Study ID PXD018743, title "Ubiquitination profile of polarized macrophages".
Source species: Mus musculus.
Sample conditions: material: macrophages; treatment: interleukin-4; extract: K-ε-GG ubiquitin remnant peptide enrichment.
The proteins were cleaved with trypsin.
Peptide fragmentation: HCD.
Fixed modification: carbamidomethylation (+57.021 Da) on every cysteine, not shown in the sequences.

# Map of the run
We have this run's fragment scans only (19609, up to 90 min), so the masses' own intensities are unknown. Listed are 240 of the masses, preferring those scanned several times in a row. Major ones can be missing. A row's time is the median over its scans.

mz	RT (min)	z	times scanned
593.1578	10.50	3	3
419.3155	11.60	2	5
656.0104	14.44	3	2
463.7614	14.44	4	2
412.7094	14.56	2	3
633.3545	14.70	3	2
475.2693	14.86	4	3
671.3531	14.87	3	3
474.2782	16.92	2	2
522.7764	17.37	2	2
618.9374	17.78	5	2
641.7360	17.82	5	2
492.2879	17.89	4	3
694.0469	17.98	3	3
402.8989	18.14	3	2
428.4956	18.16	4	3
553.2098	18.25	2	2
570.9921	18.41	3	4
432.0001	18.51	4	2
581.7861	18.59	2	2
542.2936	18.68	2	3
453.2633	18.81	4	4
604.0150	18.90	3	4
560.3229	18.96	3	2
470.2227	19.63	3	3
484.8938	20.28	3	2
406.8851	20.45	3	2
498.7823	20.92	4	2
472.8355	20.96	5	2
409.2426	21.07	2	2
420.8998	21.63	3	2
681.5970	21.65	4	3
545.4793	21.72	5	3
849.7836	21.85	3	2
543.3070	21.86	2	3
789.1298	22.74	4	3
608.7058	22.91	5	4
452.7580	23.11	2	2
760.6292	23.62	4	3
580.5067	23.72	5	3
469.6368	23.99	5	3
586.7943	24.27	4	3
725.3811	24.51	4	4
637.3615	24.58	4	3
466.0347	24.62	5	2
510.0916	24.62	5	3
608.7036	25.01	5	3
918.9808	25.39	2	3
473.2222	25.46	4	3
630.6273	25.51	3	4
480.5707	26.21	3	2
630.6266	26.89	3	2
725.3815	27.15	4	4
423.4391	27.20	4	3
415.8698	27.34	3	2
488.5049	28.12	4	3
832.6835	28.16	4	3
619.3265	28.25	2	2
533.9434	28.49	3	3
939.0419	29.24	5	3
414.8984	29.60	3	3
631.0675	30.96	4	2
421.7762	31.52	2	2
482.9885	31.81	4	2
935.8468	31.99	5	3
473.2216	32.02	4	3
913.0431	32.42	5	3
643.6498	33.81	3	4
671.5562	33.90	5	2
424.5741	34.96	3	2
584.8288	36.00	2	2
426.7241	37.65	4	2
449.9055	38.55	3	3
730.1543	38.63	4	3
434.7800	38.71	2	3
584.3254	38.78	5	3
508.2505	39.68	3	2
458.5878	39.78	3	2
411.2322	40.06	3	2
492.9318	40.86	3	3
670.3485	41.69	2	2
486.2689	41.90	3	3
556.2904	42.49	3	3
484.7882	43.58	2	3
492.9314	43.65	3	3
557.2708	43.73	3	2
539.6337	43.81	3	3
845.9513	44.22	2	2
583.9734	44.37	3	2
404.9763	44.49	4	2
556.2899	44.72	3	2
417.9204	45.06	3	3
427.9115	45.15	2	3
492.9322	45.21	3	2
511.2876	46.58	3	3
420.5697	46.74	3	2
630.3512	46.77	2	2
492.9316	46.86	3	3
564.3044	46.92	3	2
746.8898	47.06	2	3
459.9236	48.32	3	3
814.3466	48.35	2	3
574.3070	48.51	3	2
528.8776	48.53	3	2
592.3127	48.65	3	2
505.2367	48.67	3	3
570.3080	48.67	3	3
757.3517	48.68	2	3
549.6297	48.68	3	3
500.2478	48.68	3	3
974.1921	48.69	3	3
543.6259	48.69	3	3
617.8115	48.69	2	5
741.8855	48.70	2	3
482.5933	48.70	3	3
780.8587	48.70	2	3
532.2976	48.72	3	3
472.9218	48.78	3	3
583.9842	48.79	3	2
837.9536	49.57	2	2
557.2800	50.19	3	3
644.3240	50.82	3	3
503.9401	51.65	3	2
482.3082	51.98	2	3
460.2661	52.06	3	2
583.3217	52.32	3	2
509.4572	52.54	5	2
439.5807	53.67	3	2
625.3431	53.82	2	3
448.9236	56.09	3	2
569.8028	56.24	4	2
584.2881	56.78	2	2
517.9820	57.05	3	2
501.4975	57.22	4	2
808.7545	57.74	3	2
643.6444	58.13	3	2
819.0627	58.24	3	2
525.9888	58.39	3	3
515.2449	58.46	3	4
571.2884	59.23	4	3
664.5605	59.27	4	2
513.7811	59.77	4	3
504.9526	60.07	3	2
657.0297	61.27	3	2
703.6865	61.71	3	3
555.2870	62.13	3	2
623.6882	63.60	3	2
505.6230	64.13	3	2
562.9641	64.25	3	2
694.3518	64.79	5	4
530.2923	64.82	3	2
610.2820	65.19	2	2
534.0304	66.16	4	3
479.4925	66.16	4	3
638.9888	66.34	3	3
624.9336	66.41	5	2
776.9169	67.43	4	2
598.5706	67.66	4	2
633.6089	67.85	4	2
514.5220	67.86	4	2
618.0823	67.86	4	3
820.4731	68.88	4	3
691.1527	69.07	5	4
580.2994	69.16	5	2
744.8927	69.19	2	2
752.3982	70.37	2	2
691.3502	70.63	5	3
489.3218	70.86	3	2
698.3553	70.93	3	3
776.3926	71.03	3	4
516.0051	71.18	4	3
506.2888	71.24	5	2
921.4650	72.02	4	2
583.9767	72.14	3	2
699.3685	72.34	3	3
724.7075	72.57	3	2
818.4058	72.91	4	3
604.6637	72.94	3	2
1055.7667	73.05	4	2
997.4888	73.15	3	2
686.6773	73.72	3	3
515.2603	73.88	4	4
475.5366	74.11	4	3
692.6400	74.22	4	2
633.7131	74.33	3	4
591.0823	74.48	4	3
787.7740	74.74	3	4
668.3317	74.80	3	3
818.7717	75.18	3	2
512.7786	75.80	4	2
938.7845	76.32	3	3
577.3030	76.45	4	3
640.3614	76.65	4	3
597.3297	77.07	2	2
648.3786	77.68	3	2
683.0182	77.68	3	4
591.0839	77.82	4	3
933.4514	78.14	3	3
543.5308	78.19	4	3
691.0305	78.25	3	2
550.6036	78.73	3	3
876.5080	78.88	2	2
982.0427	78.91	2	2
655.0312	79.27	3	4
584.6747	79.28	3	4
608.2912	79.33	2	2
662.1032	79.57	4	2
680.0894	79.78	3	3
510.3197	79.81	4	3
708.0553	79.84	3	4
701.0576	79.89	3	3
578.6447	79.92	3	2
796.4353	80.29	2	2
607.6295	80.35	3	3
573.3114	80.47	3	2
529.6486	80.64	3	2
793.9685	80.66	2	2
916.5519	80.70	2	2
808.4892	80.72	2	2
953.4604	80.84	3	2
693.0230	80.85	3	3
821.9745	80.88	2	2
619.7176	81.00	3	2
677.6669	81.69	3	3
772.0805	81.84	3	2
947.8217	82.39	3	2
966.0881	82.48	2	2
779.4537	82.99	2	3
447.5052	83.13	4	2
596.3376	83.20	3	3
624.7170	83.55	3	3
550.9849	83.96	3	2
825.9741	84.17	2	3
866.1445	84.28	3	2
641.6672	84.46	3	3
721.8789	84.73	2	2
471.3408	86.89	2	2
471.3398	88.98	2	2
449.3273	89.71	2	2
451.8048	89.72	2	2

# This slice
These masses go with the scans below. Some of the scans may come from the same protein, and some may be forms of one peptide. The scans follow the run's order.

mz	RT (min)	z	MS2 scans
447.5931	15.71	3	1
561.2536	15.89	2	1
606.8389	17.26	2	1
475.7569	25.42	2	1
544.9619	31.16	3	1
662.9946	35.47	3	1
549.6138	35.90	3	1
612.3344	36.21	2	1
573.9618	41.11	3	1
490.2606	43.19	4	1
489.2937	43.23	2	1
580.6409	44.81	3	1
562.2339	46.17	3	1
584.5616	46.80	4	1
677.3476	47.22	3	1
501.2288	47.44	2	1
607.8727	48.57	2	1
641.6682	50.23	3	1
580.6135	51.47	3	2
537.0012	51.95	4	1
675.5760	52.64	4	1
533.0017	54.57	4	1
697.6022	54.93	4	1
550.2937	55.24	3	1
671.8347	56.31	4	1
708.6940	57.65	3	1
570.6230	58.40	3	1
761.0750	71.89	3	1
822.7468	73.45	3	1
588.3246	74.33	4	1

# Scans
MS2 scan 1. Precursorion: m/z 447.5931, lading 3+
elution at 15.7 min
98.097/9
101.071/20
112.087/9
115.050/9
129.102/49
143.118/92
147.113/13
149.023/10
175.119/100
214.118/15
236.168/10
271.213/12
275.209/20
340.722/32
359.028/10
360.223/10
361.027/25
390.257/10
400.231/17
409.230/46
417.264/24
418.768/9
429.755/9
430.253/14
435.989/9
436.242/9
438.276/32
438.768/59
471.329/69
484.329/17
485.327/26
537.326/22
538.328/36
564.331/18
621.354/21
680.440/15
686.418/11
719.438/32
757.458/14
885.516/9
Possible peptides:
1. VNK(+114.04)QASQPVKK 0.99
Annotated peaks:
98.097/9 <unknown>
101.071/20 <imm(Q)>
112.087/9 <unknown>
115.050/9 <unknown>
129.102/49 <y1-18>
143.118/92 <unknown>
147.113/13 <y1>
149.023/10 <unknown>
175.119/100 <unknown>
214.118/15 <b2>
236.168/10 <y4^2>
271.213/12 <unknown>
275.209/20 <y2>
340.722/32 <unknown>
359.028/10 <unknown>
360.223/10 <unknown>
361.027/25 <unknown>
390.257/10 <unknown>
400.231/17 <unknown>
409.230/46 <unknown>
417.264/24 <unknown>
418.768/9 <unknown>
429.755/9 <unknown>
430.253/14 <unknown>
435.989/9 <unknown>
436.242/9 <unknown>
438.276/32 <unknown>
438.768/59 <unknown>
471.329/69 <y4>
484.329/17 <unknown>
485.327/26 <unknown>
537.326/22 <unknown>
538.328/36 <unknown>
564.331/18 <y9^2>
621.354/21 <y10^2>
680.440/15 <unknown>
686.418/11 <y6>
719.438/32 <unknown>
757.458/14 <y7>
885.516/9 <y8>

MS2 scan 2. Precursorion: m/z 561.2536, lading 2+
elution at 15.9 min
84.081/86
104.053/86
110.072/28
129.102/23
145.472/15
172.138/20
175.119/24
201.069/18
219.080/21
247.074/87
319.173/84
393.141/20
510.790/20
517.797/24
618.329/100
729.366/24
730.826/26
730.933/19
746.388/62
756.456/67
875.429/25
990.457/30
Possible peptides:
1. MDEQGK(+114.04)GSR 0.99
Annotated peaks:
84.081/86 <unknown>
104.053/86 <imm(M)>
110.072/28 <unknown>
129.102/23 <unknown>
145.472/15 <unknown>
172.138/20 <unknown>
175.119/24 <y1>
201.069/18 <unknown>
219.080/21 <a2>
247.074/87 <b2>
319.173/84 <y3>
393.141/20 <unknown>
510.790/20 <unknown>
517.797/24 <unknown>
618.329/100 <y5>
729.366/24 <y6-17>
730.826/26 <unknown>
730.933/19 <unknown>
746.388/62 <y6>
756.456/67 <unknown>
875.429/25 <y7>
990.457/30 <y8>

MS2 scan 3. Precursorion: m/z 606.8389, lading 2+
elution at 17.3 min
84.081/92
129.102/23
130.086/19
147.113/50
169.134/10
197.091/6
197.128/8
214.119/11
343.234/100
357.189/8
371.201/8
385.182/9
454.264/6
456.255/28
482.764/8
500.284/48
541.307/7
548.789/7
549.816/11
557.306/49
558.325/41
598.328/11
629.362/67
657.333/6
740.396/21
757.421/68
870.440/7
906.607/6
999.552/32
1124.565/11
Compared with scan 1, this peptide measures about 128.09 Da lighter. The peaks in common include scan 1's b2 and y1. Shifted by that mass, divided by the ion's charge: that scan's y4 to 343.234 (y3 here), y6 to 558.325 (y5 here), y7 to 629.362 (y6 here), y8 to 757.421 (y7 here), y9^2 to 500.284 (y8^2 here).
Possible peptides:
1. VNK(+114.04)QASQPVK 0.99
Annotated peaks:
84.081/92 <imm(K-17)>
129.102/23 <y1-18>
130.086/19 <y1-17>
147.113/50 <y1>
169.134/10 <int PV-28>
197.091/6 <b2-17>
197.128/8 <int PV>
214.119/11 <b2>
343.234/100 <y3>
357.189/8 <int NK(+114.04)>
371.201/8 <int K(+114.04)Q>
385.182/9 <unknown>
454.264/6 <y4-17>
456.255/28 <b3>
482.764/8 <unknown>
500.284/48 <y8^2>
541.307/7 <unknown>
548.789/7 <y9-17^2>
549.816/11 <unknown>
557.306/49 <y9^2>
558.325/41 <y5>
598.328/11 <precursor-17^2>
629.362/67 <y6>
657.333/6 <unknown>
740.396/21 <y7-17>
757.421/68 <y7>
870.440/7 <b7>
906.607/6 <unknown>
999.552/32 <y8>
1124.565/11 <unknown>

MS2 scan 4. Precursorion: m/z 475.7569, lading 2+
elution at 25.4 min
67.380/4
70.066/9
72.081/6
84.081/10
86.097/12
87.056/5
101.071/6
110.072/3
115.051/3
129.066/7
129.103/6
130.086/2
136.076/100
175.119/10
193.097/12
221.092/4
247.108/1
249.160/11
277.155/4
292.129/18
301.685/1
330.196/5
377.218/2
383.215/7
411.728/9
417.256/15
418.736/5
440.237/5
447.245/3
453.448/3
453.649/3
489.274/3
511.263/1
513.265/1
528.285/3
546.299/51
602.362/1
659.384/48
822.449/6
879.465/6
Possible peptides:
1. AGYLEK(+114.04)R 0.99
Annotated peaks:
67.380/4 <unknown>
70.066/9 <unknown>
72.081/6 <unknown>
84.081/10 <unknown>
86.097/12 <imm(L/I)>
87.056/5 <unknown>
101.071/6 <a2>
110.072/3 <unknown>
115.051/3 <unknown>
129.066/7 <b2>
129.103/6 <unknown>
130.086/2 <unknown>
136.076/100 <imm(Y)>
175.119/10 <y1>
193.097/12 <int GY-28>
221.092/4 <int GY>
247.108/1 <unknown>
249.160/11 <int YL-28>
277.155/4 <int YL>
292.129/18 <b3>
301.685/1 <unknown>
330.196/5 <y4^2>
377.218/2 <unknown>
383.215/7 <unknown>
411.728/9 <y5^2>
417.256/15 <y2>
418.736/5 <unknown>
440.237/5 <y6^2>
447.245/3 <unknown>
453.448/3 <unknown>
453.649/3 <unknown>
489.274/3 <unknown>
511.263/1 <unknown>
513.265/1 <unknown>
528.285/3 <y3-18>
546.299/51 <y3>
602.362/1 <unknown>
659.384/48 <y4>
822.449/6 <y5>
879.465/6 <y6>

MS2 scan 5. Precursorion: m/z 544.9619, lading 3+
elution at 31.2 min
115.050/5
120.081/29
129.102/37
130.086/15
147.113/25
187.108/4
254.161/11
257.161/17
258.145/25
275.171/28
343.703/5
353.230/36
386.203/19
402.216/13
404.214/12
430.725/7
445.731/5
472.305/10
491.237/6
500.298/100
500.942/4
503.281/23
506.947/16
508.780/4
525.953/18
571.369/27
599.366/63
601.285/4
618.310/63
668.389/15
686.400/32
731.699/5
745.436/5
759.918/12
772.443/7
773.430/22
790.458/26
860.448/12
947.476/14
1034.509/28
Possible peptides:
1. RPVFVSSK(+114.04)DVEQK 0.99
Annotated peaks:
115.050/5 <unknown>
120.081/29 <imm(F)>
129.102/37 <y1-18>
130.086/15 <y1-17>
147.113/25 <y1>
187.108/4 <int VS>
254.161/11 <b2>
257.161/17 <y2-18>
258.145/25 <y2-17>
275.171/28 <y2>
343.703/5 <b6^2>
353.230/36 <b3>
386.203/19 <y3-18>
402.216/13 <unknown>
404.214/12 <y3>
430.725/7 <y6^2>
445.731/5 <unknown>
472.305/10 <a4>
491.237/6 <unknown>
500.298/100 <b4>
500.942/4 <unknown>
503.281/23 <y4>
506.947/16 <unknown>
508.780/4 <unknown>
525.953/18 <unknown>
571.369/27 <a5>
599.366/63 <b5>
601.285/4 <y5-17>
618.310/63 <y5>
668.389/15 <b6-18>
686.400/32 <b6>
731.699/5 <unknown>
745.436/5 <a7>
759.918/12 <unknown>
772.443/7 <unknown>
773.430/22 <b7>
790.458/26 <unknown>
860.448/12 <y6>
947.476/14 <y7>
1034.509/28 <y8>

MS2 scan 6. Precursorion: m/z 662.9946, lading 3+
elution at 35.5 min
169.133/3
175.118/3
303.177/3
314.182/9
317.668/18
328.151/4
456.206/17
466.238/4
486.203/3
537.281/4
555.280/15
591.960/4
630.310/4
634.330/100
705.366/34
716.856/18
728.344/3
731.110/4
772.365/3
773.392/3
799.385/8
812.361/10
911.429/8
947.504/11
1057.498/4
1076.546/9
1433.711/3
Possible peptides:
1. VPTEQPCVEK(+114.04)APAYQR 0.99
Annotated peaks:
169.133/3 <a2>
175.118/3 <y1>
303.177/3 <y2>
314.182/9 <int K(+114.04)A>
317.668/18 <y5^2>
328.151/4 <int PTE>
456.206/17 <int PTEQ>
466.238/4 <y3>
486.203/3 <int PCVE>
537.281/4 <y4>
555.280/15 <b5>
591.960/4 <unknown>
630.310/4 <unknown>
634.330/100 <y5>
705.366/34 <y6>
716.856/18 <y11^2>
728.344/3 <unknown>
731.110/4 <unknown>
772.365/3 <y12-17^2>
773.392/3 <unknown>
799.385/8 <unknown>
812.361/10 <b7>
911.429/8 <b8>
947.504/11 <y7>
1057.498/4 <unknown>
1076.546/9 <y8>
1433.711/3 <unknown>

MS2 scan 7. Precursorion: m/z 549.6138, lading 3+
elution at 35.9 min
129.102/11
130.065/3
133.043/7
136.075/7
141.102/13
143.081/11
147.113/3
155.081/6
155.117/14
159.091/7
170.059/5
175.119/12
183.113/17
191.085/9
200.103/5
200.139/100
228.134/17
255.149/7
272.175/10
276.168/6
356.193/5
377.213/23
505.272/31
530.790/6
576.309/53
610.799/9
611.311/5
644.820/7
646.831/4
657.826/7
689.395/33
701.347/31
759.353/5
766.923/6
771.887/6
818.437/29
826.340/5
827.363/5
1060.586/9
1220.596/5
Possible peptides:
1. NIQACK(+114.04)ELAQTTR 0.99
Annotated peaks:
129.102/11 <unknown>
130.065/3 <unknown>
133.043/7 <imm(C(cam))>
136.075/7 <unknown>
141.102/13 <unknown>
143.081/11 <unknown>
147.113/3 <unknown>
155.081/6 <unknown>
155.117/14 <unknown>
159.091/7 <unknown>
170.059/5 <unknown>
175.119/12 <y1>
183.113/17 <unknown>
191.085/9 <unknown>
200.103/5 <int QA>
200.139/100 <a2>
228.134/17 <b2>
255.149/7 <unknown>
272.175/10 <unknown>
276.168/6 <y2>
356.193/5 <b3>
377.213/23 <y3>
505.272/31 <y4>
530.790/6 <y8^2>
576.309/53 <y5>
610.799/9 <y9^2>
611.311/5 <unknown>
644.820/7 <unknown>
646.831/4 <unknown>
657.826/7 <unknown>
689.395/33 <y6>
701.347/31 <y11-18^2>
759.353/5 <unknown>
766.923/6 <unknown>
771.887/6 <unknown>
818.437/29 <y7>
826.340/5 <unknown>
827.363/5 <unknown>
1060.586/9 <y8>
1220.596/5 <y9>

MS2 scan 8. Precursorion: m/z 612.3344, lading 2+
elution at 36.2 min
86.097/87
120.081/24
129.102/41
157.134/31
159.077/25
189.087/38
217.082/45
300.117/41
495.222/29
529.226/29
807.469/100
Possible peptides:
1. SETVTFAK(+114.04)VK 0.60
Annotated peaks:
86.097/87 <unknown>
120.081/24 <imm(F)>
129.102/41 <y1-18>
157.134/31 <unknown>
159.077/25 <unknown>
189.087/38 <a2>
217.082/45 <b2>
300.117/41 <b3-18>
495.222/29 <unknown>
529.226/29 <unknown>
807.469/100 <y6>

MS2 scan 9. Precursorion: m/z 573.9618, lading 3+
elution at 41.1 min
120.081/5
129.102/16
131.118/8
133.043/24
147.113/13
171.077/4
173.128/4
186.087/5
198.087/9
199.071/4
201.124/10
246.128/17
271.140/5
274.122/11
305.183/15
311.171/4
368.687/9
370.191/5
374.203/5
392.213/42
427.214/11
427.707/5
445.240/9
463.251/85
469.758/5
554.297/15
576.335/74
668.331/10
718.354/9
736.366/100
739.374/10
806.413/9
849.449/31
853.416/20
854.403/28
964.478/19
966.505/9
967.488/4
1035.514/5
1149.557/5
Possible peptides:
1. QSLK(+114.04)NADLCIASGTK 0.99
Annotated peaks:
120.081/5 <unknown>
129.102/16 <y1-18>
131.118/8 <unknown>
133.043/24 <imm(C(cam))>
147.113/13 <y1>
171.077/4 <unknown>
173.128/4 <int SL-28>
186.087/5 <int NA>
198.087/9 <b2-18>
199.071/4 <b2-17>
201.124/10 <int SL>
246.128/17 <int LC-28>
271.140/5 <unknown>
274.122/11 <int LC>
305.183/15 <y3>
311.171/4 <b3-18>
368.687/9 <y7^2>
370.191/5 <b6-17^2>
374.203/5 <y4-18>
392.213/42 <y4>
427.214/11 <b7-18^2>
427.707/5 <b7-17^2>
445.240/9 <y5-18>
463.251/85 <y5>
469.758/5 <unknown>
554.297/15 <b4-17>
576.335/74 <y6>
668.331/10 <b5-17>
718.354/9 <y7-18>
736.366/100 <y7>
739.374/10 <b6-17>
806.413/9 <unknown>
849.449/31 <y8>
853.416/20 <b7-18>
854.403/28 <b7-17>
964.478/19 <y9>
966.505/9 <b8-18>
967.488/4 <b8-17>
1035.514/5 <y10>
1149.557/5 <y11>

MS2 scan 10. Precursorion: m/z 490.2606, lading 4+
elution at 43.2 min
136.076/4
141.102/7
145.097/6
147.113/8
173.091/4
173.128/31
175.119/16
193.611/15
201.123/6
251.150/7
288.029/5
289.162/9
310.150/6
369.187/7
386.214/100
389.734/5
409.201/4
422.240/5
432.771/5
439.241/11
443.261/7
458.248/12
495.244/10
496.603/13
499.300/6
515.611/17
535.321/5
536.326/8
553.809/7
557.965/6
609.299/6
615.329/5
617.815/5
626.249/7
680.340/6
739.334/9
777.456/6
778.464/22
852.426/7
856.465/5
Possible peptides:
1. TAHDSNILHIDK(+114.04)LPNR 0.99
Annotated peaks:
136.076/4 <unknown>
141.102/7 <unknown>
145.097/6 <a2>
147.113/8 <unknown>
173.091/4 <b2>
173.128/31 <unknown>
175.119/16 <y1>
193.611/15 <y3^2>
201.123/6 <unknown>
251.150/7 <int LH>
288.029/5 <unknown>
289.162/9 <y2>
310.150/6 <b3>
369.187/7 <y3-17>
386.214/100 <y3>
389.734/5 <unknown>
409.201/4 <unknown>
422.240/5 <unknown>
432.771/5 <unknown>
439.241/11 <unknown>
443.261/7 <unknown>
458.248/12 <unknown>
495.244/10 <b9^2>
496.603/13 <unknown>
499.300/6 <y4>
515.611/17 <unknown>
535.321/5 <unknown>
536.326/8 <unknown>
553.809/7 <y8^2>
557.965/6 <unknown>
609.299/6 <b11^2>
615.329/5 <unknown>
617.815/5 <unknown>
626.249/7 <b6>
680.340/6 <unknown>
739.334/9 <b7>
777.456/6 <unknown>
778.464/22 <unknown>
852.426/7 <b8>
856.465/5 <y6>

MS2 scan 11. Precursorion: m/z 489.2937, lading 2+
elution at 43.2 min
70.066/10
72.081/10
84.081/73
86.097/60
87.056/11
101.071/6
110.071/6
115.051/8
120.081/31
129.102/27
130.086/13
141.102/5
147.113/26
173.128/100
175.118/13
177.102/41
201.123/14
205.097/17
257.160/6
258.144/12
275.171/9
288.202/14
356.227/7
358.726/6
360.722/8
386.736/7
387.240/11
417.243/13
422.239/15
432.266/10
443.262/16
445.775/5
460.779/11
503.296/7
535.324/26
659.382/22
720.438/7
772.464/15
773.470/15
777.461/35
Possible peptides:
1. SLK(+114.04)LFQK 0.95
Annotated peaks:
70.066/10 <unknown>
72.081/10 <unknown>
84.081/73 <imm(K-17)>
86.097/60 <imm(L/I)>
87.056/11 <unknown>
101.071/6 <imm(Q)>
110.071/6 <unknown>
115.051/8 <unknown>
120.081/31 <imm(F)>
129.102/27 <y1-18>
130.086/13 <y1-17>
141.102/5 <unknown>
147.113/26 <y1>
173.128/100 <a2>
175.118/13 <unknown>
177.102/41 <unknown>
201.123/14 <b2>
205.097/17 <unknown>
257.160/6 <y2-18>
258.144/12 <y2-17>
275.171/9 <y2>
288.202/14 <unknown>
356.227/7 <int LK(+114.04)>
358.726/6 <unknown>
360.722/8 <unknown>
386.736/7 <unknown>
387.240/11 <unknown>
417.243/13 <unknown>
422.239/15 <y3>
432.266/10 <unknown>
443.262/16 <b3>
445.775/5 <y6^2>
460.779/11 <unknown>
503.296/7 <int K(+114.04)LF>
535.324/26 <y4>
659.382/22 <unknown>
720.438/7 <unknown>
772.464/15 <unknown>
773.470/15 <unknown>
777.461/35 <y5>

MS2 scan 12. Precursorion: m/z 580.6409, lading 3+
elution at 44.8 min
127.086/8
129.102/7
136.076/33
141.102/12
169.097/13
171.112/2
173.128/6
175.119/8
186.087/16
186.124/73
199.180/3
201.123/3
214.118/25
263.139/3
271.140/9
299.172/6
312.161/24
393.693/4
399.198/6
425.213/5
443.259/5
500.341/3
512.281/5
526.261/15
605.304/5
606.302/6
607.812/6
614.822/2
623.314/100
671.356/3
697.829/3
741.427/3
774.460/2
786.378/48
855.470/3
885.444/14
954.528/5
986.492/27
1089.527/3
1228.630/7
Possible peptides:
1. NVGQIK(+114.04)TVYPTSYR 0.99
Annotated peaks:
127.086/8 <unknown>
129.102/7 <unknown>
136.076/33 <imm(Y)>
141.102/12 <unknown>
169.097/13 <unknown>
171.112/2 <unknown>
173.128/6 <int TV-28>
175.119/8 <y1>
186.087/16 <int GQ>
186.124/73 <a2>
199.180/3 <unknown>
201.123/3 <int TV>
214.118/25 <b2>
263.139/3 <int VY>
271.140/9 <b3>
299.172/6 <int GQI>
312.161/24 <y5^2>
393.693/4 <y6^2>
399.198/6 <b4>
425.213/5 <y3>
443.259/5 <int K(+114.04)TV>
500.341/3 <unknown>
512.281/5 <b5>
526.261/15 <y4>
605.304/5 <y5-18>
606.302/6 <y9-17^2>
607.812/6 <unknown>
614.822/2 <y9^2>
623.314/100 <y5>
671.356/3 <y10^2>
697.829/3 <unknown>
741.427/3 <unknown>
774.460/2 <unknown>
786.378/48 <y6>
855.470/3 <b7>
885.444/14 <y7>
954.528/5 <b8>
986.492/27 <y8>
1089.527/3 <unknown>
1228.630/7 <y9>

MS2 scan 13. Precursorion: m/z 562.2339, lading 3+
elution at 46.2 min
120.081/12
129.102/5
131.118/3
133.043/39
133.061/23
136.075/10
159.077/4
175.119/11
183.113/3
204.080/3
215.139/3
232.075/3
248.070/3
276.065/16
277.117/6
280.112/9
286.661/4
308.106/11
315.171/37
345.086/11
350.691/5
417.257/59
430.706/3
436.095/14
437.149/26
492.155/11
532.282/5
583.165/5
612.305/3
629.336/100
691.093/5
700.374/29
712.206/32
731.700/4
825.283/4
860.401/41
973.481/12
Possible peptides:
1. DCCFEICAPDK(+114.04)R 0.99
Annotated peaks:
120.081/12 <imm(F)>
129.102/5 <unknown>
131.118/3 <unknown>
133.043/39 <imm(C(cam))>
133.061/23 <unknown>
136.075/10 <unknown>
159.077/4 <unknown>
175.119/11 <y1>
183.113/3 <unknown>
204.080/3 <int CA-28>
215.139/3 <unknown>
232.075/3 <int CA>
248.070/3 <a2>
276.065/16 <b2>
277.117/6 <int FE>
280.112/9 <int CF-28>
286.661/4 <unknown>
308.106/11 <int CF>
315.171/37 <y4^2>
345.086/11 <unknown>
350.691/5 <y5^2>
417.257/59 <y2>
430.706/3 <y6^2>
436.095/14 <b3>
437.149/26 <int CFE>
492.155/11 <unknown>
532.282/5 <y3>
583.165/5 <b4>
612.305/3 <y4-17>
629.336/100 <y4>
691.093/5 <unknown>
700.374/29 <y5>
712.206/32 <b5>
731.700/4 <unknown>
825.283/4 <b6>
860.401/41 <y6>
973.481/12 <y7>

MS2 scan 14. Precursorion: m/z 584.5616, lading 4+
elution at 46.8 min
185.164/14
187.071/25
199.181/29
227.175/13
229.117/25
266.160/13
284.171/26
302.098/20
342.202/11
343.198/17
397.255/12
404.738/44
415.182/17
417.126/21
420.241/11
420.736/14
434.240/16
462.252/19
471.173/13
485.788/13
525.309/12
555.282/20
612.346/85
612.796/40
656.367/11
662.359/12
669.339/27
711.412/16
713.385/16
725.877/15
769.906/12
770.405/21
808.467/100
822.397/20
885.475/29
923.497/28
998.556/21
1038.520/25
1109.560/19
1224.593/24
Possible peptides:
1. KVDK(+114.04)QTALLDADDPVSQLHK 0.90
2. K(+114.04)VDKQTALLDADDPVSQLHK 0.10
Annotated peaks (top candidate):
185.164/14 <unknown>
187.071/25 <int DA>
199.181/29 <int LL-28>
227.175/13 <int LL>
229.117/25 <int LD>
266.160/13 <y2-18>
284.171/26 <y2>
302.098/20 <int DAD>
342.202/11 <int LLD>
343.198/17 <b3>
397.255/12 <y3>
404.738/44 <y7^2>
415.182/17 <int LDAD>
417.126/21 <int DADD>
420.241/11 <unknown>
420.736/14 <unknown>
434.240/16 <b7-18^2>
462.252/19 <y8^2>
471.173/13 <unknown>
485.788/13 <unknown>
525.309/12 <y4>
555.282/20 <y10^2>
612.346/85 <y5>
612.796/40 <y11^2>
656.367/11 <unknown>
662.359/12 <int PVSQLH>
669.339/27 <y12^2>
711.412/16 <y6>
713.385/16 <b5>
725.877/15 <y13^2>
769.906/12 <unknown>
770.405/21 <unknown>
808.467/100 <y7>
822.397/20 <unknown>
885.475/29 <b7>
923.497/28 <y8>
998.556/21 <b8>
1038.520/25 <y9>
1109.560/19 <y10>
1224.593/24 <y11>

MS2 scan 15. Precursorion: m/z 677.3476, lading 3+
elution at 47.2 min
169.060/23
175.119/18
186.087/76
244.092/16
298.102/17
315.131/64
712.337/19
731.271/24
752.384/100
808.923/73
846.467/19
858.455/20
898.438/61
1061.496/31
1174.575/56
Possible peptides:
1. ANEVISK(+114.04)LYSVHQEGNK 0.99
Annotated peaks:
169.060/23 <b2-17>
175.119/18 <unknown>
186.087/76 <b2>
244.092/16 <int NE>
298.102/17 <b3-17>
315.131/64 <b3>
712.337/19 <y6>
731.271/24 <unknown>
752.384/100 <y12^2>
808.923/73 <y13^2>
846.467/19 <unknown>
858.455/20 <y14^2>
898.438/61 <y8>
1061.496/31 <y9>
1174.575/56 <y10>

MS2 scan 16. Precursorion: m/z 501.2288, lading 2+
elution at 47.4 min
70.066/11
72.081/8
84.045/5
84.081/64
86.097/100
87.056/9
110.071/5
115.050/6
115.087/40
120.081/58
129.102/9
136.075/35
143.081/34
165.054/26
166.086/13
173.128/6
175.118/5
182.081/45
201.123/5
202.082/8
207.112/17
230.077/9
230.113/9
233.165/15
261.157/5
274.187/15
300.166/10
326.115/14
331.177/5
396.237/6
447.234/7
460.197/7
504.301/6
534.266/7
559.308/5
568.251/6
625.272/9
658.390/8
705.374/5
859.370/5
Possible peptides:
1. AASFGK(+114.04)CF 0.99
Annotated peaks:
70.066/11 <unknown>
72.081/8 <unknown>
84.045/5 <unknown>
84.081/64 <unknown>
86.097/100 <unknown>
87.056/9 <unknown>
110.071/5 <unknown>
115.050/6 <unknown>
115.087/40 <a2>
120.081/58 <imm(F)>
129.102/9 <unknown>
136.075/35 <unknown>
143.081/34 <b2>
165.054/26 <unknown>
166.086/13 <y1>
173.128/6 <unknown>
175.118/5 <unknown>
182.081/45 <unknown>
201.123/5 <unknown>
202.082/8 <unknown>
207.112/17 <unknown>
230.077/9 <unknown>
230.113/9 <b3>
233.165/15 <unknown>
261.157/5 <unknown>
274.187/15 <unknown>
300.166/10 <unknown>
326.115/14 <y2>
331.177/5 <unknown>
396.237/6 <unknown>
447.234/7 <int FGK(+114.04)>
460.197/7 <int GK(+114.04)C>
504.301/6 <unknown>
534.266/7 <int SFGK(+114.04)>
559.308/5 <unknown>
568.251/6 <y3>
625.272/9 <y4>
658.390/8 <unknown>
705.374/5 <unknown>
859.370/5 <y6>

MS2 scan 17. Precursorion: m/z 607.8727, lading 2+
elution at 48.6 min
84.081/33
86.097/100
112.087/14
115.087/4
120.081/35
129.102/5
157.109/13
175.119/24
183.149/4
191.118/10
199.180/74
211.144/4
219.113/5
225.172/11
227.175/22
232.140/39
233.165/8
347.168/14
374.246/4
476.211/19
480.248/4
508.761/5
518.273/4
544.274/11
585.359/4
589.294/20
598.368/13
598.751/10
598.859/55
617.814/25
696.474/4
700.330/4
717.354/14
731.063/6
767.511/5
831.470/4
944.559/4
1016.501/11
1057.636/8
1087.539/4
Possible peptides:
1. RILISLATGNR picked at isotope +1 0.90
Annotated peaks:
84.081/33 <unknown>
86.097/100 <imm(L/I)>
112.087/14 <imm(R-17)>
115.087/4 <unknown>
120.081/35 <unknown>
129.102/5 <unknown>
157.109/13 <y1-18>
175.119/24 <y1>
183.149/4 <unknown>
191.118/10 <unknown>
199.180/74 <unknown>
211.144/4 <unknown>
219.113/5 <unknown>
225.172/11 <unknown>
227.175/22 <unknown>
232.140/39 <unknown>
233.165/8 <unknown>
347.168/14 <unknown>
374.246/4 <unknown>
476.211/19 <unknown>
480.248/4 <unknown>
508.761/5 <unknown>
518.273/4 <y5>
544.274/11 <unknown>
585.359/4 <unknown>
589.294/20 <unknown>
598.368/13 <precursor-18^2>
598.751/10 <unknown>
598.859/55 <precursor-17^2>
617.814/25 <unknown>
696.474/4 <b6>
700.330/4 <unknown>
717.354/14 <unknown>
731.063/6 <unknown>
767.511/5 <b7>
831.470/4 <y8>
944.559/4 <y9>
1016.501/11 <unknown>
1057.636/8 <y10>
1087.539/4 <unknown>

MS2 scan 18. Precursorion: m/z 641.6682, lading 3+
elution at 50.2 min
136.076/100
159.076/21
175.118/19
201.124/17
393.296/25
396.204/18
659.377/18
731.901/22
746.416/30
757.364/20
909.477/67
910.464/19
Possible peptides:
1. SAVTGGK(+114.04)EAVYSGVQSLR 0.90
Annotated peaks:
136.076/100 <imm(Y)>
159.076/21 <b2>
175.118/19 <y1>
201.124/17 <int VT>
393.296/25 <unknown>
396.204/18 <unknown>
659.377/18 <y6>
731.901/22 <unknown>
746.416/30 <y7>
757.364/20 <unknown>
909.477/67 <y8>
910.464/19 <unknown>

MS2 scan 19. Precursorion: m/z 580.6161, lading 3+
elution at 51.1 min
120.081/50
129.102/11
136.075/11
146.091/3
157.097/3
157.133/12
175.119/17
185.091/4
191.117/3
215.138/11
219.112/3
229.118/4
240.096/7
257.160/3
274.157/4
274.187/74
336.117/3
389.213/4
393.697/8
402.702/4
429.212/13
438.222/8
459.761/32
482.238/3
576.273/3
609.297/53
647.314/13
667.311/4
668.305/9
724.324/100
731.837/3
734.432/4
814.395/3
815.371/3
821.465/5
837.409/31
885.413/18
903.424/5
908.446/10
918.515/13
Possible peptides:
1. QQK(+114.04)GEFAIDGYDVR 0.99
Annotated peaks:
120.081/50 <imm(F)>
129.102/11 <unknown>
136.075/11 <imm(Y)>
146.091/3 <unknown>
157.097/3 <unknown>
157.133/12 <unknown>
175.119/17 <y1>
185.091/4 <unknown>
191.117/3 <int FA-28>
215.138/11 <unknown>
219.112/3 <int FA>
229.118/4 <int ID>
240.096/7 <b2-17>
257.160/3 <y2-17>
274.157/4 <unknown>
274.187/74 <y2>
336.117/3 <int DGY>
389.213/4 <y3>
393.697/8 <unknown>
402.702/4 <unknown>
429.212/13 <unknown>
438.222/8 <unknown>
459.761/32 <unknown>
482.238/3 <b3-17>
576.273/3 <int K(+114.04)GEF>
609.297/53 <y5>
647.314/13 <unknown>
667.311/4 <b5-18>
668.305/9 <b5-17>
724.324/100 <y6>
731.837/3 <unknown>
734.432/4 <unknown>
814.395/3 <unknown>
815.371/3 <b6-17>
821.465/5 <unknown>
837.409/31 <y7>
885.413/18 <b7-18>
903.424/5 <b7>
908.446/10 <y8>
918.515/13 <unknown>

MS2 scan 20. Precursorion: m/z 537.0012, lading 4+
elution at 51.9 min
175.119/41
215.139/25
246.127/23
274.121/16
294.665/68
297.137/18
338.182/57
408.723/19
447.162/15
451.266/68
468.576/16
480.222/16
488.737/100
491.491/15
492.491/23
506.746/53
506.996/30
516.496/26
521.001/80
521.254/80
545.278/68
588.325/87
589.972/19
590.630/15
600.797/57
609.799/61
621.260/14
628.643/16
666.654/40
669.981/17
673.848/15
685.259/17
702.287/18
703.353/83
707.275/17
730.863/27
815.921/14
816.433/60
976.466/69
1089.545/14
Possible peptides:
1. M(+15.99)DDHGLK(+114.04)EICLDHLYR 0.99
Annotated peaks:
175.119/41 <y1>
215.139/25 <unknown>
246.127/23 <int IC-28>
274.121/16 <int IC>
294.665/68 <y4^2>
297.137/18 <unknown>
338.182/57 <y2>
408.723/19 <y6^2>
447.162/15 <unknown>
451.266/68 <y3>
468.576/16 <unknown>
480.222/16 <y7-17^2>
488.737/100 <y7^2>
491.491/15 <unknown>
492.491/23 <unknown>
506.746/53 <unknown>
506.996/30 <unknown>
516.496/26 <unknown>
521.001/80 <precursor-64^4>
521.254/80 <precursor-64^4 13C>
545.278/68 <y8^2>
588.325/87 <y4>
589.972/19 <y13^3>
590.630/15 <unknown>
600.797/57 <y9-18^2>
609.799/61 <y9^2>
621.260/14 <b6-64>
628.643/16 <unknown>
666.654/40 <y15^3>
669.981/17 <unknown>
673.848/15 <unknown>
685.259/17 <b6>
702.287/18 <unknown>
703.353/83 <y5>
707.275/17 <unknown>
730.863/27 <y10^2>
815.921/14 <y12^2>
816.433/60 <y6>
976.466/69 <y7>
1089.545/14 <y8>

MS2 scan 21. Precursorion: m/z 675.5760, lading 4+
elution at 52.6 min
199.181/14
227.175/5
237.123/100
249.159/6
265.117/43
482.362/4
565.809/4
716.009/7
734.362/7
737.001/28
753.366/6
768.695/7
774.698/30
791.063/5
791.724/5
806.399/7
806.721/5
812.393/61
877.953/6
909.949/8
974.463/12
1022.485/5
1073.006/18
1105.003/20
Possible peptides:
1. TYILTCEHDVLRDDGIM(+15.99)YAK(+114.04)R 0.90
Annotated peaks:
199.181/14 <int IL-28>
227.175/5 <int IL>
237.123/100 <a2>
249.159/6 <unknown>
265.117/43 <b2>
482.362/4 <unknown>
565.809/4 <unknown>
716.009/7 <unknown>
734.362/7 <y11^2>
737.001/28 <y17^3>
753.366/6 <unknown>
768.695/7 <unknown>
774.698/30 <y18^3>
791.063/5 <unknown>
791.724/5 <unknown>
806.399/7 <unknown>
806.721/5 <unknown>
812.393/61 <y19^3>
877.953/6 <unknown>
909.949/8 <y14^2>
974.463/12 <y15^2>
1022.485/5 <unknown>
1073.006/18 <y17-64^2>
1105.003/20 <y17^2>

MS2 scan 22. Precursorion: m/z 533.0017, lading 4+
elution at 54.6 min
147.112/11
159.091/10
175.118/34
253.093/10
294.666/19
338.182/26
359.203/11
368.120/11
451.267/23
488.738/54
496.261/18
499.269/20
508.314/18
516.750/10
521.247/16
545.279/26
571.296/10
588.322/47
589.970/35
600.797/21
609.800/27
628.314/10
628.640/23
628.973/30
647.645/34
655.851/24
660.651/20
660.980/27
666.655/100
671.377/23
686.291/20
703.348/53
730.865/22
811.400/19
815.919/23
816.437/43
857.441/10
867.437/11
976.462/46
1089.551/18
Compared with scan 20, the neutral mass is about 16.00 Da lighter. The peaks in common include that scan's y7^2, y8, y8^2, y9^2, y10^2, y12^2, y13^3 and y15^3.
Possible peptides:
1. MDDHGLK(+114.04)EICLDHLYR 0.99
Annotated peaks:
147.112/11 <unknown>
159.091/10 <unknown>
175.118/34 <y1>
253.093/10 <int DH>
294.666/19 <y4^2>
338.182/26 <y2>
359.203/11 <unknown>
368.120/11 <int DDH>
451.267/23 <y3>
488.738/54 <y7^2>
496.261/18 <unknown>
499.269/20 <unknown>
508.314/18 <unknown>
516.750/10 <unknown>
521.247/16 <unknown>
545.279/26 <y8^2>
571.296/10 <y4-17>
588.322/47 <y4>
589.970/35 <y13^3>
600.797/21 <y9-18^2>
609.800/27 <y9^2>
628.314/10 <y14^3>
628.640/23 <unknown>
628.973/30 <unknown>
647.645/34 <unknown>
655.851/24 <unknown>
660.651/20 <unknown>
660.980/27 <unknown>
666.655/100 <y15^3>
671.377/23 <unknown>
686.291/20 <unknown>
703.348/53 <y5>
730.865/22 <y10^2>
811.400/19 <unknown>
815.919/23 <y12^2>
816.437/43 <y6>
857.441/10 <unknown>
867.437/11 <unknown>
976.462/46 <y7>
1089.551/18 <y8>

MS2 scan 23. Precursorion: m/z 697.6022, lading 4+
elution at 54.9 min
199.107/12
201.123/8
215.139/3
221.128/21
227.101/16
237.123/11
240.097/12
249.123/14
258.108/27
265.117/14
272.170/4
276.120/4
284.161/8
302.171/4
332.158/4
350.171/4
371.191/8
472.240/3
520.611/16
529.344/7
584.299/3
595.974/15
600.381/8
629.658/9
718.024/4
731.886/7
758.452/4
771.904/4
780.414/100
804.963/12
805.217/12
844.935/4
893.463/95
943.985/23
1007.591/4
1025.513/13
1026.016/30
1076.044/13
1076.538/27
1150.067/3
Possible peptides:
1. STSLTFTYTPEPGPRPHCSAAGAILR 0.90
Annotated peaks:
199.107/12 <int TP>
201.123/8 <int SL>
215.139/3 <int LT>
221.128/21 <int TF-28>
227.101/16 <int PE>
237.123/11 <int TY-28>
240.097/12 <unknown>
249.123/14 <int TF>
258.108/27 <b3-18>
265.117/14 <int TY>
272.170/4 <unknown>
276.120/4 <b3>
284.161/8 <int TSL-18>
302.171/4 <int TSL>
332.158/4 <int TFT-18>
350.171/4 <int TFT>
371.191/8 <b4-18>
472.240/3 <b5-18>
520.611/16 <y15^3>
529.344/7 <y5>
584.299/3 <unknown>
595.974/15 <y17^3>
600.381/8 <y6>
629.658/9 <y18^3>
718.024/4 <unknown>
731.886/7 <y14^2>
758.452/4 <y8>
771.904/4 <y15-17^2>
780.414/100 <y15^2>
804.963/12 <unknown>
805.217/12 <unknown>
844.935/4 <y16^2>
893.463/95 <y17^2>
943.985/23 <y18^2>
1007.591/4 <unknown>
1025.513/13 <y19^2>
1026.016/30 <y19^2 13C>
1076.044/13 <y20^2>
1076.538/27 <y20^2 13C>
1150.067/3 <unknown>

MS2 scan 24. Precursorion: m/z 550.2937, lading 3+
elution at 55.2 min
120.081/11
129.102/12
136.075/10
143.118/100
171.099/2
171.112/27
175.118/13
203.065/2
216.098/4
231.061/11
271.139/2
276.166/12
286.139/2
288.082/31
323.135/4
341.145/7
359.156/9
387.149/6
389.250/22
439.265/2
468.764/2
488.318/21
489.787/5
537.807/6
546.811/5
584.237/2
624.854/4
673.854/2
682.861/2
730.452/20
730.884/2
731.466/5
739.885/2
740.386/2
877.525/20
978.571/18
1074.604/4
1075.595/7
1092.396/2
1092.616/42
Possible peptides:
1. AVDDGVNTFK(+114.04)VLTR 0.99
Annotated peaks:
120.081/11 <imm(F)>
129.102/12 <unknown>
136.075/10 <unknown>
143.118/100 <a2>
171.099/2 <unknown>
171.112/27 <b2>
175.118/13 <y1>
203.065/2 <int DD-28>
216.098/4 <int NT>
231.061/11 <int DD>
271.139/2 <int GVN>
276.166/12 <y2>
286.139/2 <b3>
288.082/31 <int DDG>
323.135/4 <unknown>
341.145/7 <unknown>
359.156/9 <unknown>
387.149/6 <int VDDG>
389.250/22 <y3>
439.265/2 <y6^2>
468.764/2 <unknown>
488.318/21 <y4>
489.787/5 <y7^2>
537.807/6 <y8-18^2>
546.811/5 <y8^2>
584.237/2 <unknown>
624.854/4 <y10^2>
673.854/2 <y11-17^2>
682.861/2 <unknown>
730.452/20 <y5>
730.884/2 <unknown>
731.466/5 <unknown>
739.885/2 <y12^2>
740.386/2 <y12^2 13C>
877.525/20 <y6>
978.571/18 <y7>
1074.604/4 <y8-18>
1075.595/7 <y8-17>
1092.396/2 <unknown>
1092.616/42 <y8>

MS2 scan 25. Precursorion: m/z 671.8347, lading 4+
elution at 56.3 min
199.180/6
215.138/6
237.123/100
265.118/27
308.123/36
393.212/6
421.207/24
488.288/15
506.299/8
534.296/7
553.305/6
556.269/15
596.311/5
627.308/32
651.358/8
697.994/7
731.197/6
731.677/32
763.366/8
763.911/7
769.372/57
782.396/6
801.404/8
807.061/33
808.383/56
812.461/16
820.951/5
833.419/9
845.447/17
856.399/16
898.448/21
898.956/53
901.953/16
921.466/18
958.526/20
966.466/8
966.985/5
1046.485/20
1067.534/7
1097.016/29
Possible peptides:
1. TYILTCEHDVLRDDGIMYAK(+114.04)R picked at isotope +1 0.90
Annotated peaks:
199.180/6 <unknown>
215.138/6 <int LT>
237.123/100 <a2>
265.118/27 <b2>
308.123/36 <unknown>
393.212/6 <unknown>
421.207/24 <unknown>
488.288/15 <y3>
506.299/8 <unknown>
534.296/7 <unknown>
553.305/6 <unknown>
556.269/15 <unknown>
596.311/5 <unknown>
627.308/32 <unknown>
651.358/8 <y4>
697.994/7 <y16^3>
731.197/6 <unknown>
731.677/32 <y17^3>
763.366/8 <unknown>
763.911/7 <unknown>
769.372/57 <y18^3>
782.396/6 <y5>
801.404/8 <unknown>
807.061/33 <y19^3>
808.383/56 <unknown>
812.461/16 <unknown>
820.951/5 <unknown>
833.419/9 <y13^2>
845.447/17 <unknown>
856.399/16 <unknown>
898.448/21 <unknown>
898.956/53 <unknown>
901.953/16 <y14^2>
921.466/18 <unknown>
958.526/20 <unknown>
966.466/8 <y15^2>
966.985/5 <unknown>
1046.485/20 <y16^2>
1067.534/7 <y8>
1097.016/29 <y17^2>

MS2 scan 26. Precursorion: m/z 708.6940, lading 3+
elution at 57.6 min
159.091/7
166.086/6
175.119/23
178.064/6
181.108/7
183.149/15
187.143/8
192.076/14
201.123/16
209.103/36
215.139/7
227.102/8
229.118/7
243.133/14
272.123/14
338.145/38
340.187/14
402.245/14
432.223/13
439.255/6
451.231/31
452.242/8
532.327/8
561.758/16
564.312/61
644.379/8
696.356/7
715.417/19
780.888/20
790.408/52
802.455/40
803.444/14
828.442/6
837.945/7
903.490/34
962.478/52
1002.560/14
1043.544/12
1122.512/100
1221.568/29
Possible peptides:
1. AHEILPELVCCSAK(+114.04)NLR 0.99
Annotated peaks:
159.091/7 <unknown>
166.086/6 <unknown>
175.119/23 <y1>
178.064/6 <unknown>
181.108/7 <a2>
183.149/15 <unknown>
187.143/8 <unknown>
192.076/14 <unknown>
201.123/16 <unknown>
209.103/36 <b2>
215.139/7 <int EI-28>
227.102/8 <int PE>
229.118/7 <unknown>
243.133/14 <int EI>
272.123/14 <unknown>
338.145/38 <b3>
340.187/14 <int LPE>
402.245/14 <y3>
432.223/13 <unknown>
439.255/6 <int PELV>
451.231/31 <b4>
452.242/8 <b8^2>
532.327/8 <unknown>
561.758/16 <y8^2>
564.312/61 <b5>
644.379/8 <y4>
696.356/7 <unknown>
715.417/19 <y5>
780.888/20 <y12^2>
790.408/52 <b7>
802.455/40 <y6>
803.444/14 <unknown>
828.442/6 <unknown>
837.945/7 <unknown>
903.490/34 <b8>
962.478/52 <y7>
1002.560/14 <b9>
1043.544/12 <unknown>
1122.512/100 <y8>
1221.568/29 <y9>

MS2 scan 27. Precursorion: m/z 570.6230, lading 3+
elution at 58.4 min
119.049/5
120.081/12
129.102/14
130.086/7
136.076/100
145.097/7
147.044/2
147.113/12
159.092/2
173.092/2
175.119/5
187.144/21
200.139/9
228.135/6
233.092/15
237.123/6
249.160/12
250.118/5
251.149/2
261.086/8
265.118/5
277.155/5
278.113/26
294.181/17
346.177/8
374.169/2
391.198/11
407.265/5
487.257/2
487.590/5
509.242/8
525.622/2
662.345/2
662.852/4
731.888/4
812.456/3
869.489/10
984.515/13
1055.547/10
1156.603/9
Possible peptides:
1. YNLYTADGK(+114.04)YIFK 0.99
Annotated peaks:
119.049/5 <unknown>
120.081/12 <imm(F)>
129.102/14 <y1-18>
130.086/7 <y1-17>
136.076/100 <imm(Y)>
145.097/7 <int TA-28>
147.044/2 <unknown>
147.113/12 <y1>
159.092/2 <unknown>
173.092/2 <int TA>
175.119/5 <unknown>
187.144/21 <unknown>
200.139/9 <int NL-28>
228.135/6 <int NL>
233.092/15 <unknown>
237.123/6 <int YT-28>
249.160/12 <unknown>
250.118/5 <a2>
251.149/2 <unknown>
261.086/8 <b2-17>
265.118/5 <int YT>
277.155/5 <y2-17>
278.113/26 <b2>
294.181/17 <y2>
346.177/8 <unknown>
374.169/2 <b3-17>
391.198/11 <b3>
407.265/5 <y3>
487.257/2 <unknown>
487.590/5 <unknown>
509.242/8 <unknown>
525.622/2 <unknown>
662.345/2 <unknown>
662.852/4 <unknown>
731.888/4 <unknown>
812.456/3 <unknown>
869.489/10 <y6>
984.515/13 <y7>
1055.547/10 <y8>
1156.603/9 <y9>

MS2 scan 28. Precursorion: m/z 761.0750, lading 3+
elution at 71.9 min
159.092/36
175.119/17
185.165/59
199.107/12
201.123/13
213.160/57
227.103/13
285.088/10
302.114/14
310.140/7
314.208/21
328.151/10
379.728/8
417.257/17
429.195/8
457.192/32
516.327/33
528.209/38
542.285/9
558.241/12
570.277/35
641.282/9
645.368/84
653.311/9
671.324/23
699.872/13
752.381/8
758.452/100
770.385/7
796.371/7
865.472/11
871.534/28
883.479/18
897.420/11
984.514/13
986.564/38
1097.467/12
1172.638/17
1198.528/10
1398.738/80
Possible peptides:
1. LVTPTEELPEWDIIEVK(+114.04)R 0.99
Annotated peaks:
159.092/36 <imm(W)>
175.119/17 <y1>
185.165/59 <a2>
199.107/12 <int TP>
201.123/13 <int VT>
213.160/57 <b2>
227.103/13 <int PE>
285.088/10 <unknown>
302.114/14 <int WD>
310.140/7 <int PTE-18>
314.208/21 <b3>
328.151/10 <int PTE>
379.728/8 <y5^2>
417.257/17 <y2>
429.195/8 <int TPTE>
457.192/32 <int PTEE>
516.327/33 <y3>
528.209/38 <int PEWD>
542.285/9 <unknown>
558.241/12 <unknown>
570.277/35 <int PTEEL>
641.282/9 <unknown>
645.368/84 <y4>
653.311/9 <unknown>
671.324/23 <unknown>
699.872/13 <y10^2>
752.381/8 <b7-18>
758.452/100 <y5>
770.385/7 <unknown>
796.371/7 <unknown>
865.472/11 <b8-18>
871.534/28 <y6>
883.479/18 <b8>
897.420/11 <unknown>
984.514/13 <y15^2>
986.564/38 <y7>
1097.467/12 <unknown>
1172.638/17 <y8>
1198.528/10 <unknown>
1398.738/80 <y10>

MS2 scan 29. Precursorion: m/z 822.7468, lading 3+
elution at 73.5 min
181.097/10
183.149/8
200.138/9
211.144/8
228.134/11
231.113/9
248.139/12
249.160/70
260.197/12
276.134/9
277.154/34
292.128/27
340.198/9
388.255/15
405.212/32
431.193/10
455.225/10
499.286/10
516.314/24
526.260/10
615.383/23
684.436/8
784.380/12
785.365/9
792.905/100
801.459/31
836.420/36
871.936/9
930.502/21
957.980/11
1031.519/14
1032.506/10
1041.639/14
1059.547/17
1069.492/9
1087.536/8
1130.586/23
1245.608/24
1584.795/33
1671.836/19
Possible peptides:
1. IYQFTAASPK(+114.04)DAEEWVQQLK 0.99
Annotated peaks:
181.097/10 <unknown>
183.149/8 <unknown>
200.138/9 <int VQ-28>
211.144/8 <unknown>
228.134/11 <int VQ>
231.113/9 <unknown>
248.139/12 <int QF-28>
249.160/70 <a2>
260.197/12 <y2>
276.134/9 <int QF>
277.154/34 <b2>
292.128/27 <int YQ>
340.198/9 <int PK(+114.04)>
388.255/15 <y3>
405.212/32 <b3>
431.193/10 <unknown>
455.225/10 <int PK(+114.04)D>
499.286/10 <y4-17>
516.314/24 <y4>
526.260/10 <int PK(+114.04)DA>
615.383/23 <y5>
684.436/8 <unknown>
784.380/12 <unknown>
785.365/9 <unknown>
792.905/100 <y12^2>
801.459/31 <y6>
836.420/36 <y13^2>
871.936/9 <y14^2>
930.502/21 <y7>
957.980/11 <y16^2>
1031.519/14 <y17^2>
1032.506/10 <unknown>
1041.639/14 <unknown>
1059.547/17 <y8>
1069.492/9 <unknown>
1087.536/8 <unknown>
1130.586/23 <y9>
1245.608/24 <y10>
1584.795/33 <y12>
1671.836/19 <y13>

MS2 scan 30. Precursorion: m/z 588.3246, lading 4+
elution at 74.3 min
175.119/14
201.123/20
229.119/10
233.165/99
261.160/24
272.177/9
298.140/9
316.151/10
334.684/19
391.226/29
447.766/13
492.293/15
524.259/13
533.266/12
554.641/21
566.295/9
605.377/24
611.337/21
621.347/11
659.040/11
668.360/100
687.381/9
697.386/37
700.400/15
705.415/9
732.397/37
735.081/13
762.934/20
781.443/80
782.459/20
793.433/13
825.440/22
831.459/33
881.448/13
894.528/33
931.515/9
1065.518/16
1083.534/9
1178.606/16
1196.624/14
Possible peptides:
1. FLDLSLHDTVTTLILGGHNKR 0.99
Annotated peaks:
175.119/14 <y1>
201.123/20 <int LS>
229.119/10 <int LD>
233.165/99 <a2>
261.160/24 <b2>
272.177/9 <unknown>
298.140/9 <int DLS-18>
316.151/10 <int DLS>
334.684/19 <y6^2>
391.226/29 <y7^2>
447.766/13 <y8^2>
492.293/15 <unknown>
524.259/13 <unknown>
533.266/12 <unknown>
554.641/21 <y15^3>
566.295/9 <unknown>
605.377/24 <unknown>
611.337/21 <y5>
621.347/11 <y17^3>
659.040/11 <y18^3>
668.360/100 <y6>
687.381/9 <unknown>
697.386/37 <y19^3>
700.400/15 <unknown>
705.415/9 <y13^2>
732.397/37 <unknown>
735.081/13 <y20^3>
762.934/20 <y14^2>
781.443/80 <y7>
782.459/20 <unknown>
793.433/13 <unknown>
825.440/22 <unknown>
831.459/33 <y15^2>
881.448/13 <unknown>
894.528/33 <y8>
931.515/9 <y17^2>
1065.518/16 <unknown>
1083.534/9 <unknown>
1178.606/16 <unknown>
1196.624/14 <unknown>

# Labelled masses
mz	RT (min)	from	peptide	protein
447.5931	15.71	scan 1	VNK(+114.04)QASQPVKK	Wdr41
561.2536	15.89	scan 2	MDEQGK(+114.04)GSR	Skap2
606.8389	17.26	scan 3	VNK(+114.04)QASQPVK	Wdr41
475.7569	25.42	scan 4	AGYLEK(+114.04)R	Skap2
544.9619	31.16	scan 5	RPVFVSSK(+114.04)DVEQK	Zc3hav1
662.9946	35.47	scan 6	VPTEQPCVEK(+114.04)APAYQR	Cdt1
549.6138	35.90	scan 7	NIQACK(+114.04)ELAQTTR	Cct8
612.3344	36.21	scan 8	SETVTFAK(+114.04)VK (uncertain)	Cdt1, if the peptide is right
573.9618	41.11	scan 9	QSLK(+114.04)NADLCIASGTK	Rbpj
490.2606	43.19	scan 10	TAHDSNILHIDK(+114.04)LPNR	Wdr41
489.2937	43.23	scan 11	SLK(+114.04)LFQK	Wdr41 (or a close relative)
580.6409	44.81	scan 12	NVGQIK(+114.04)TVYPTSYR	Cdt1
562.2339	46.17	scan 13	DCCFEICAPDK(+114.04)R	Skap2
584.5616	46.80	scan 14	KVDK(+114.04)QTALLDADDPVSQLHK (site uncertain)	Rbpj
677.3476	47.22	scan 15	ANEVISK(+114.04)LYSVHQEGNK	Cct8
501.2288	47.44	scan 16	AASFGK(+114.04)CF	Vps16
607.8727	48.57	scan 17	RILISLATGNR picked at isotope +1	Anxa6
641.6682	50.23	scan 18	SAVTGGK(+114.04)EAVYSGVQSLR	Zc3hav1
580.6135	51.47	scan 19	QQK(+114.04)GEFAIDGYDVR	Skap2
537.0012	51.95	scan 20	M(+15.99)DDHGLK(+114.04)EICLDHLYR	Zc3hav1
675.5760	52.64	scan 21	TYILTCEHDVLRDDGIM(+15.99)YAK(+114.04)R	Nceh1
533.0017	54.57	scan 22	MDDHGLK(+114.04)EICLDHLYR	Zc3hav1
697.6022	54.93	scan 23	STSLTFTYTPEPGPRPHCSAAGAILR	Rbpj
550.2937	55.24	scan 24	AVDDGVNTFK(+114.04)VLTR	Cct8
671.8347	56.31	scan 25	TYILTCEHDVLRDDGIMYAK(+114.04)R picked at isotope +1	Nceh1
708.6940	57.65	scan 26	AHEILPELVCCSAK(+114.04)NLR	Cct8
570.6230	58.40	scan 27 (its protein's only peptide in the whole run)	YNLYTADGK(+114.04)YIFK	Ascc1 (rests on one peptide)
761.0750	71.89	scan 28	LVTPTEELPEWDIIEVK(+114.04)R	Wdr41
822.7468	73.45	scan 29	IYQFTAASPK(+114.04)DAEEWVQQLK	Skap2
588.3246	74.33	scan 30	FLDLSLHDTVTTLILGGHNKR	Vps16

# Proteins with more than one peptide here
- Scans 1, 3, 10, 11 and 28: 5 peptides of WD repeat-containing protein 41 (Wdr41, Q3UDP0). These scans cover residues 200-217, 320-335, 375-385 and 442-448 of its 460 residues. 1 of the peptides could also come from a close relative.
- Scans 2, 4, 13, 19 and 29: 5 peptides of Src kinase-associated phosphoprotein 2 (Skap2, Q3UND0). These scans cover residues 120-126, 159-172, 184-215 and 275-283 of its 358 residues.
- Scans 5, 18, 20 and 22: 3 peptides of Zinc finger CCCH-type antiviral protein 1 (Zc3hav1, Q3UPF5). These scans cover residues 498-515, 595-610 and 772-784 of its 946 residues.
- Scans 6 and 12: 2 peptides of DNA replication factor Cdt1 (Cdt1, Q8R4E9). These scans cover residues 170-185 and 248-261 of its 557 residues. Scan 8 may belong here too.
- Scans 7, 15, 24 and 26: 4 peptides of T-complex protein 1 subunit theta (Cct8, P42932). These scans cover residues 32-44, 139-155, 391-404 and 460-476 of its 548 residues.
- Scans 9, 14 and 23: 3 peptides of Recombining binding protein suppressor of hairless (Rbpj, P31266). These scans cover residues 198-212, 292-311 and 463-488 of its 526 residues.
- Scans 16 and 30: 2 peptides of Vacuolar protein sorting-associated protein 16 homolog (Vps16, Q920Q4). These scans cover residues 402-409 and 691-711 of its 839 residues.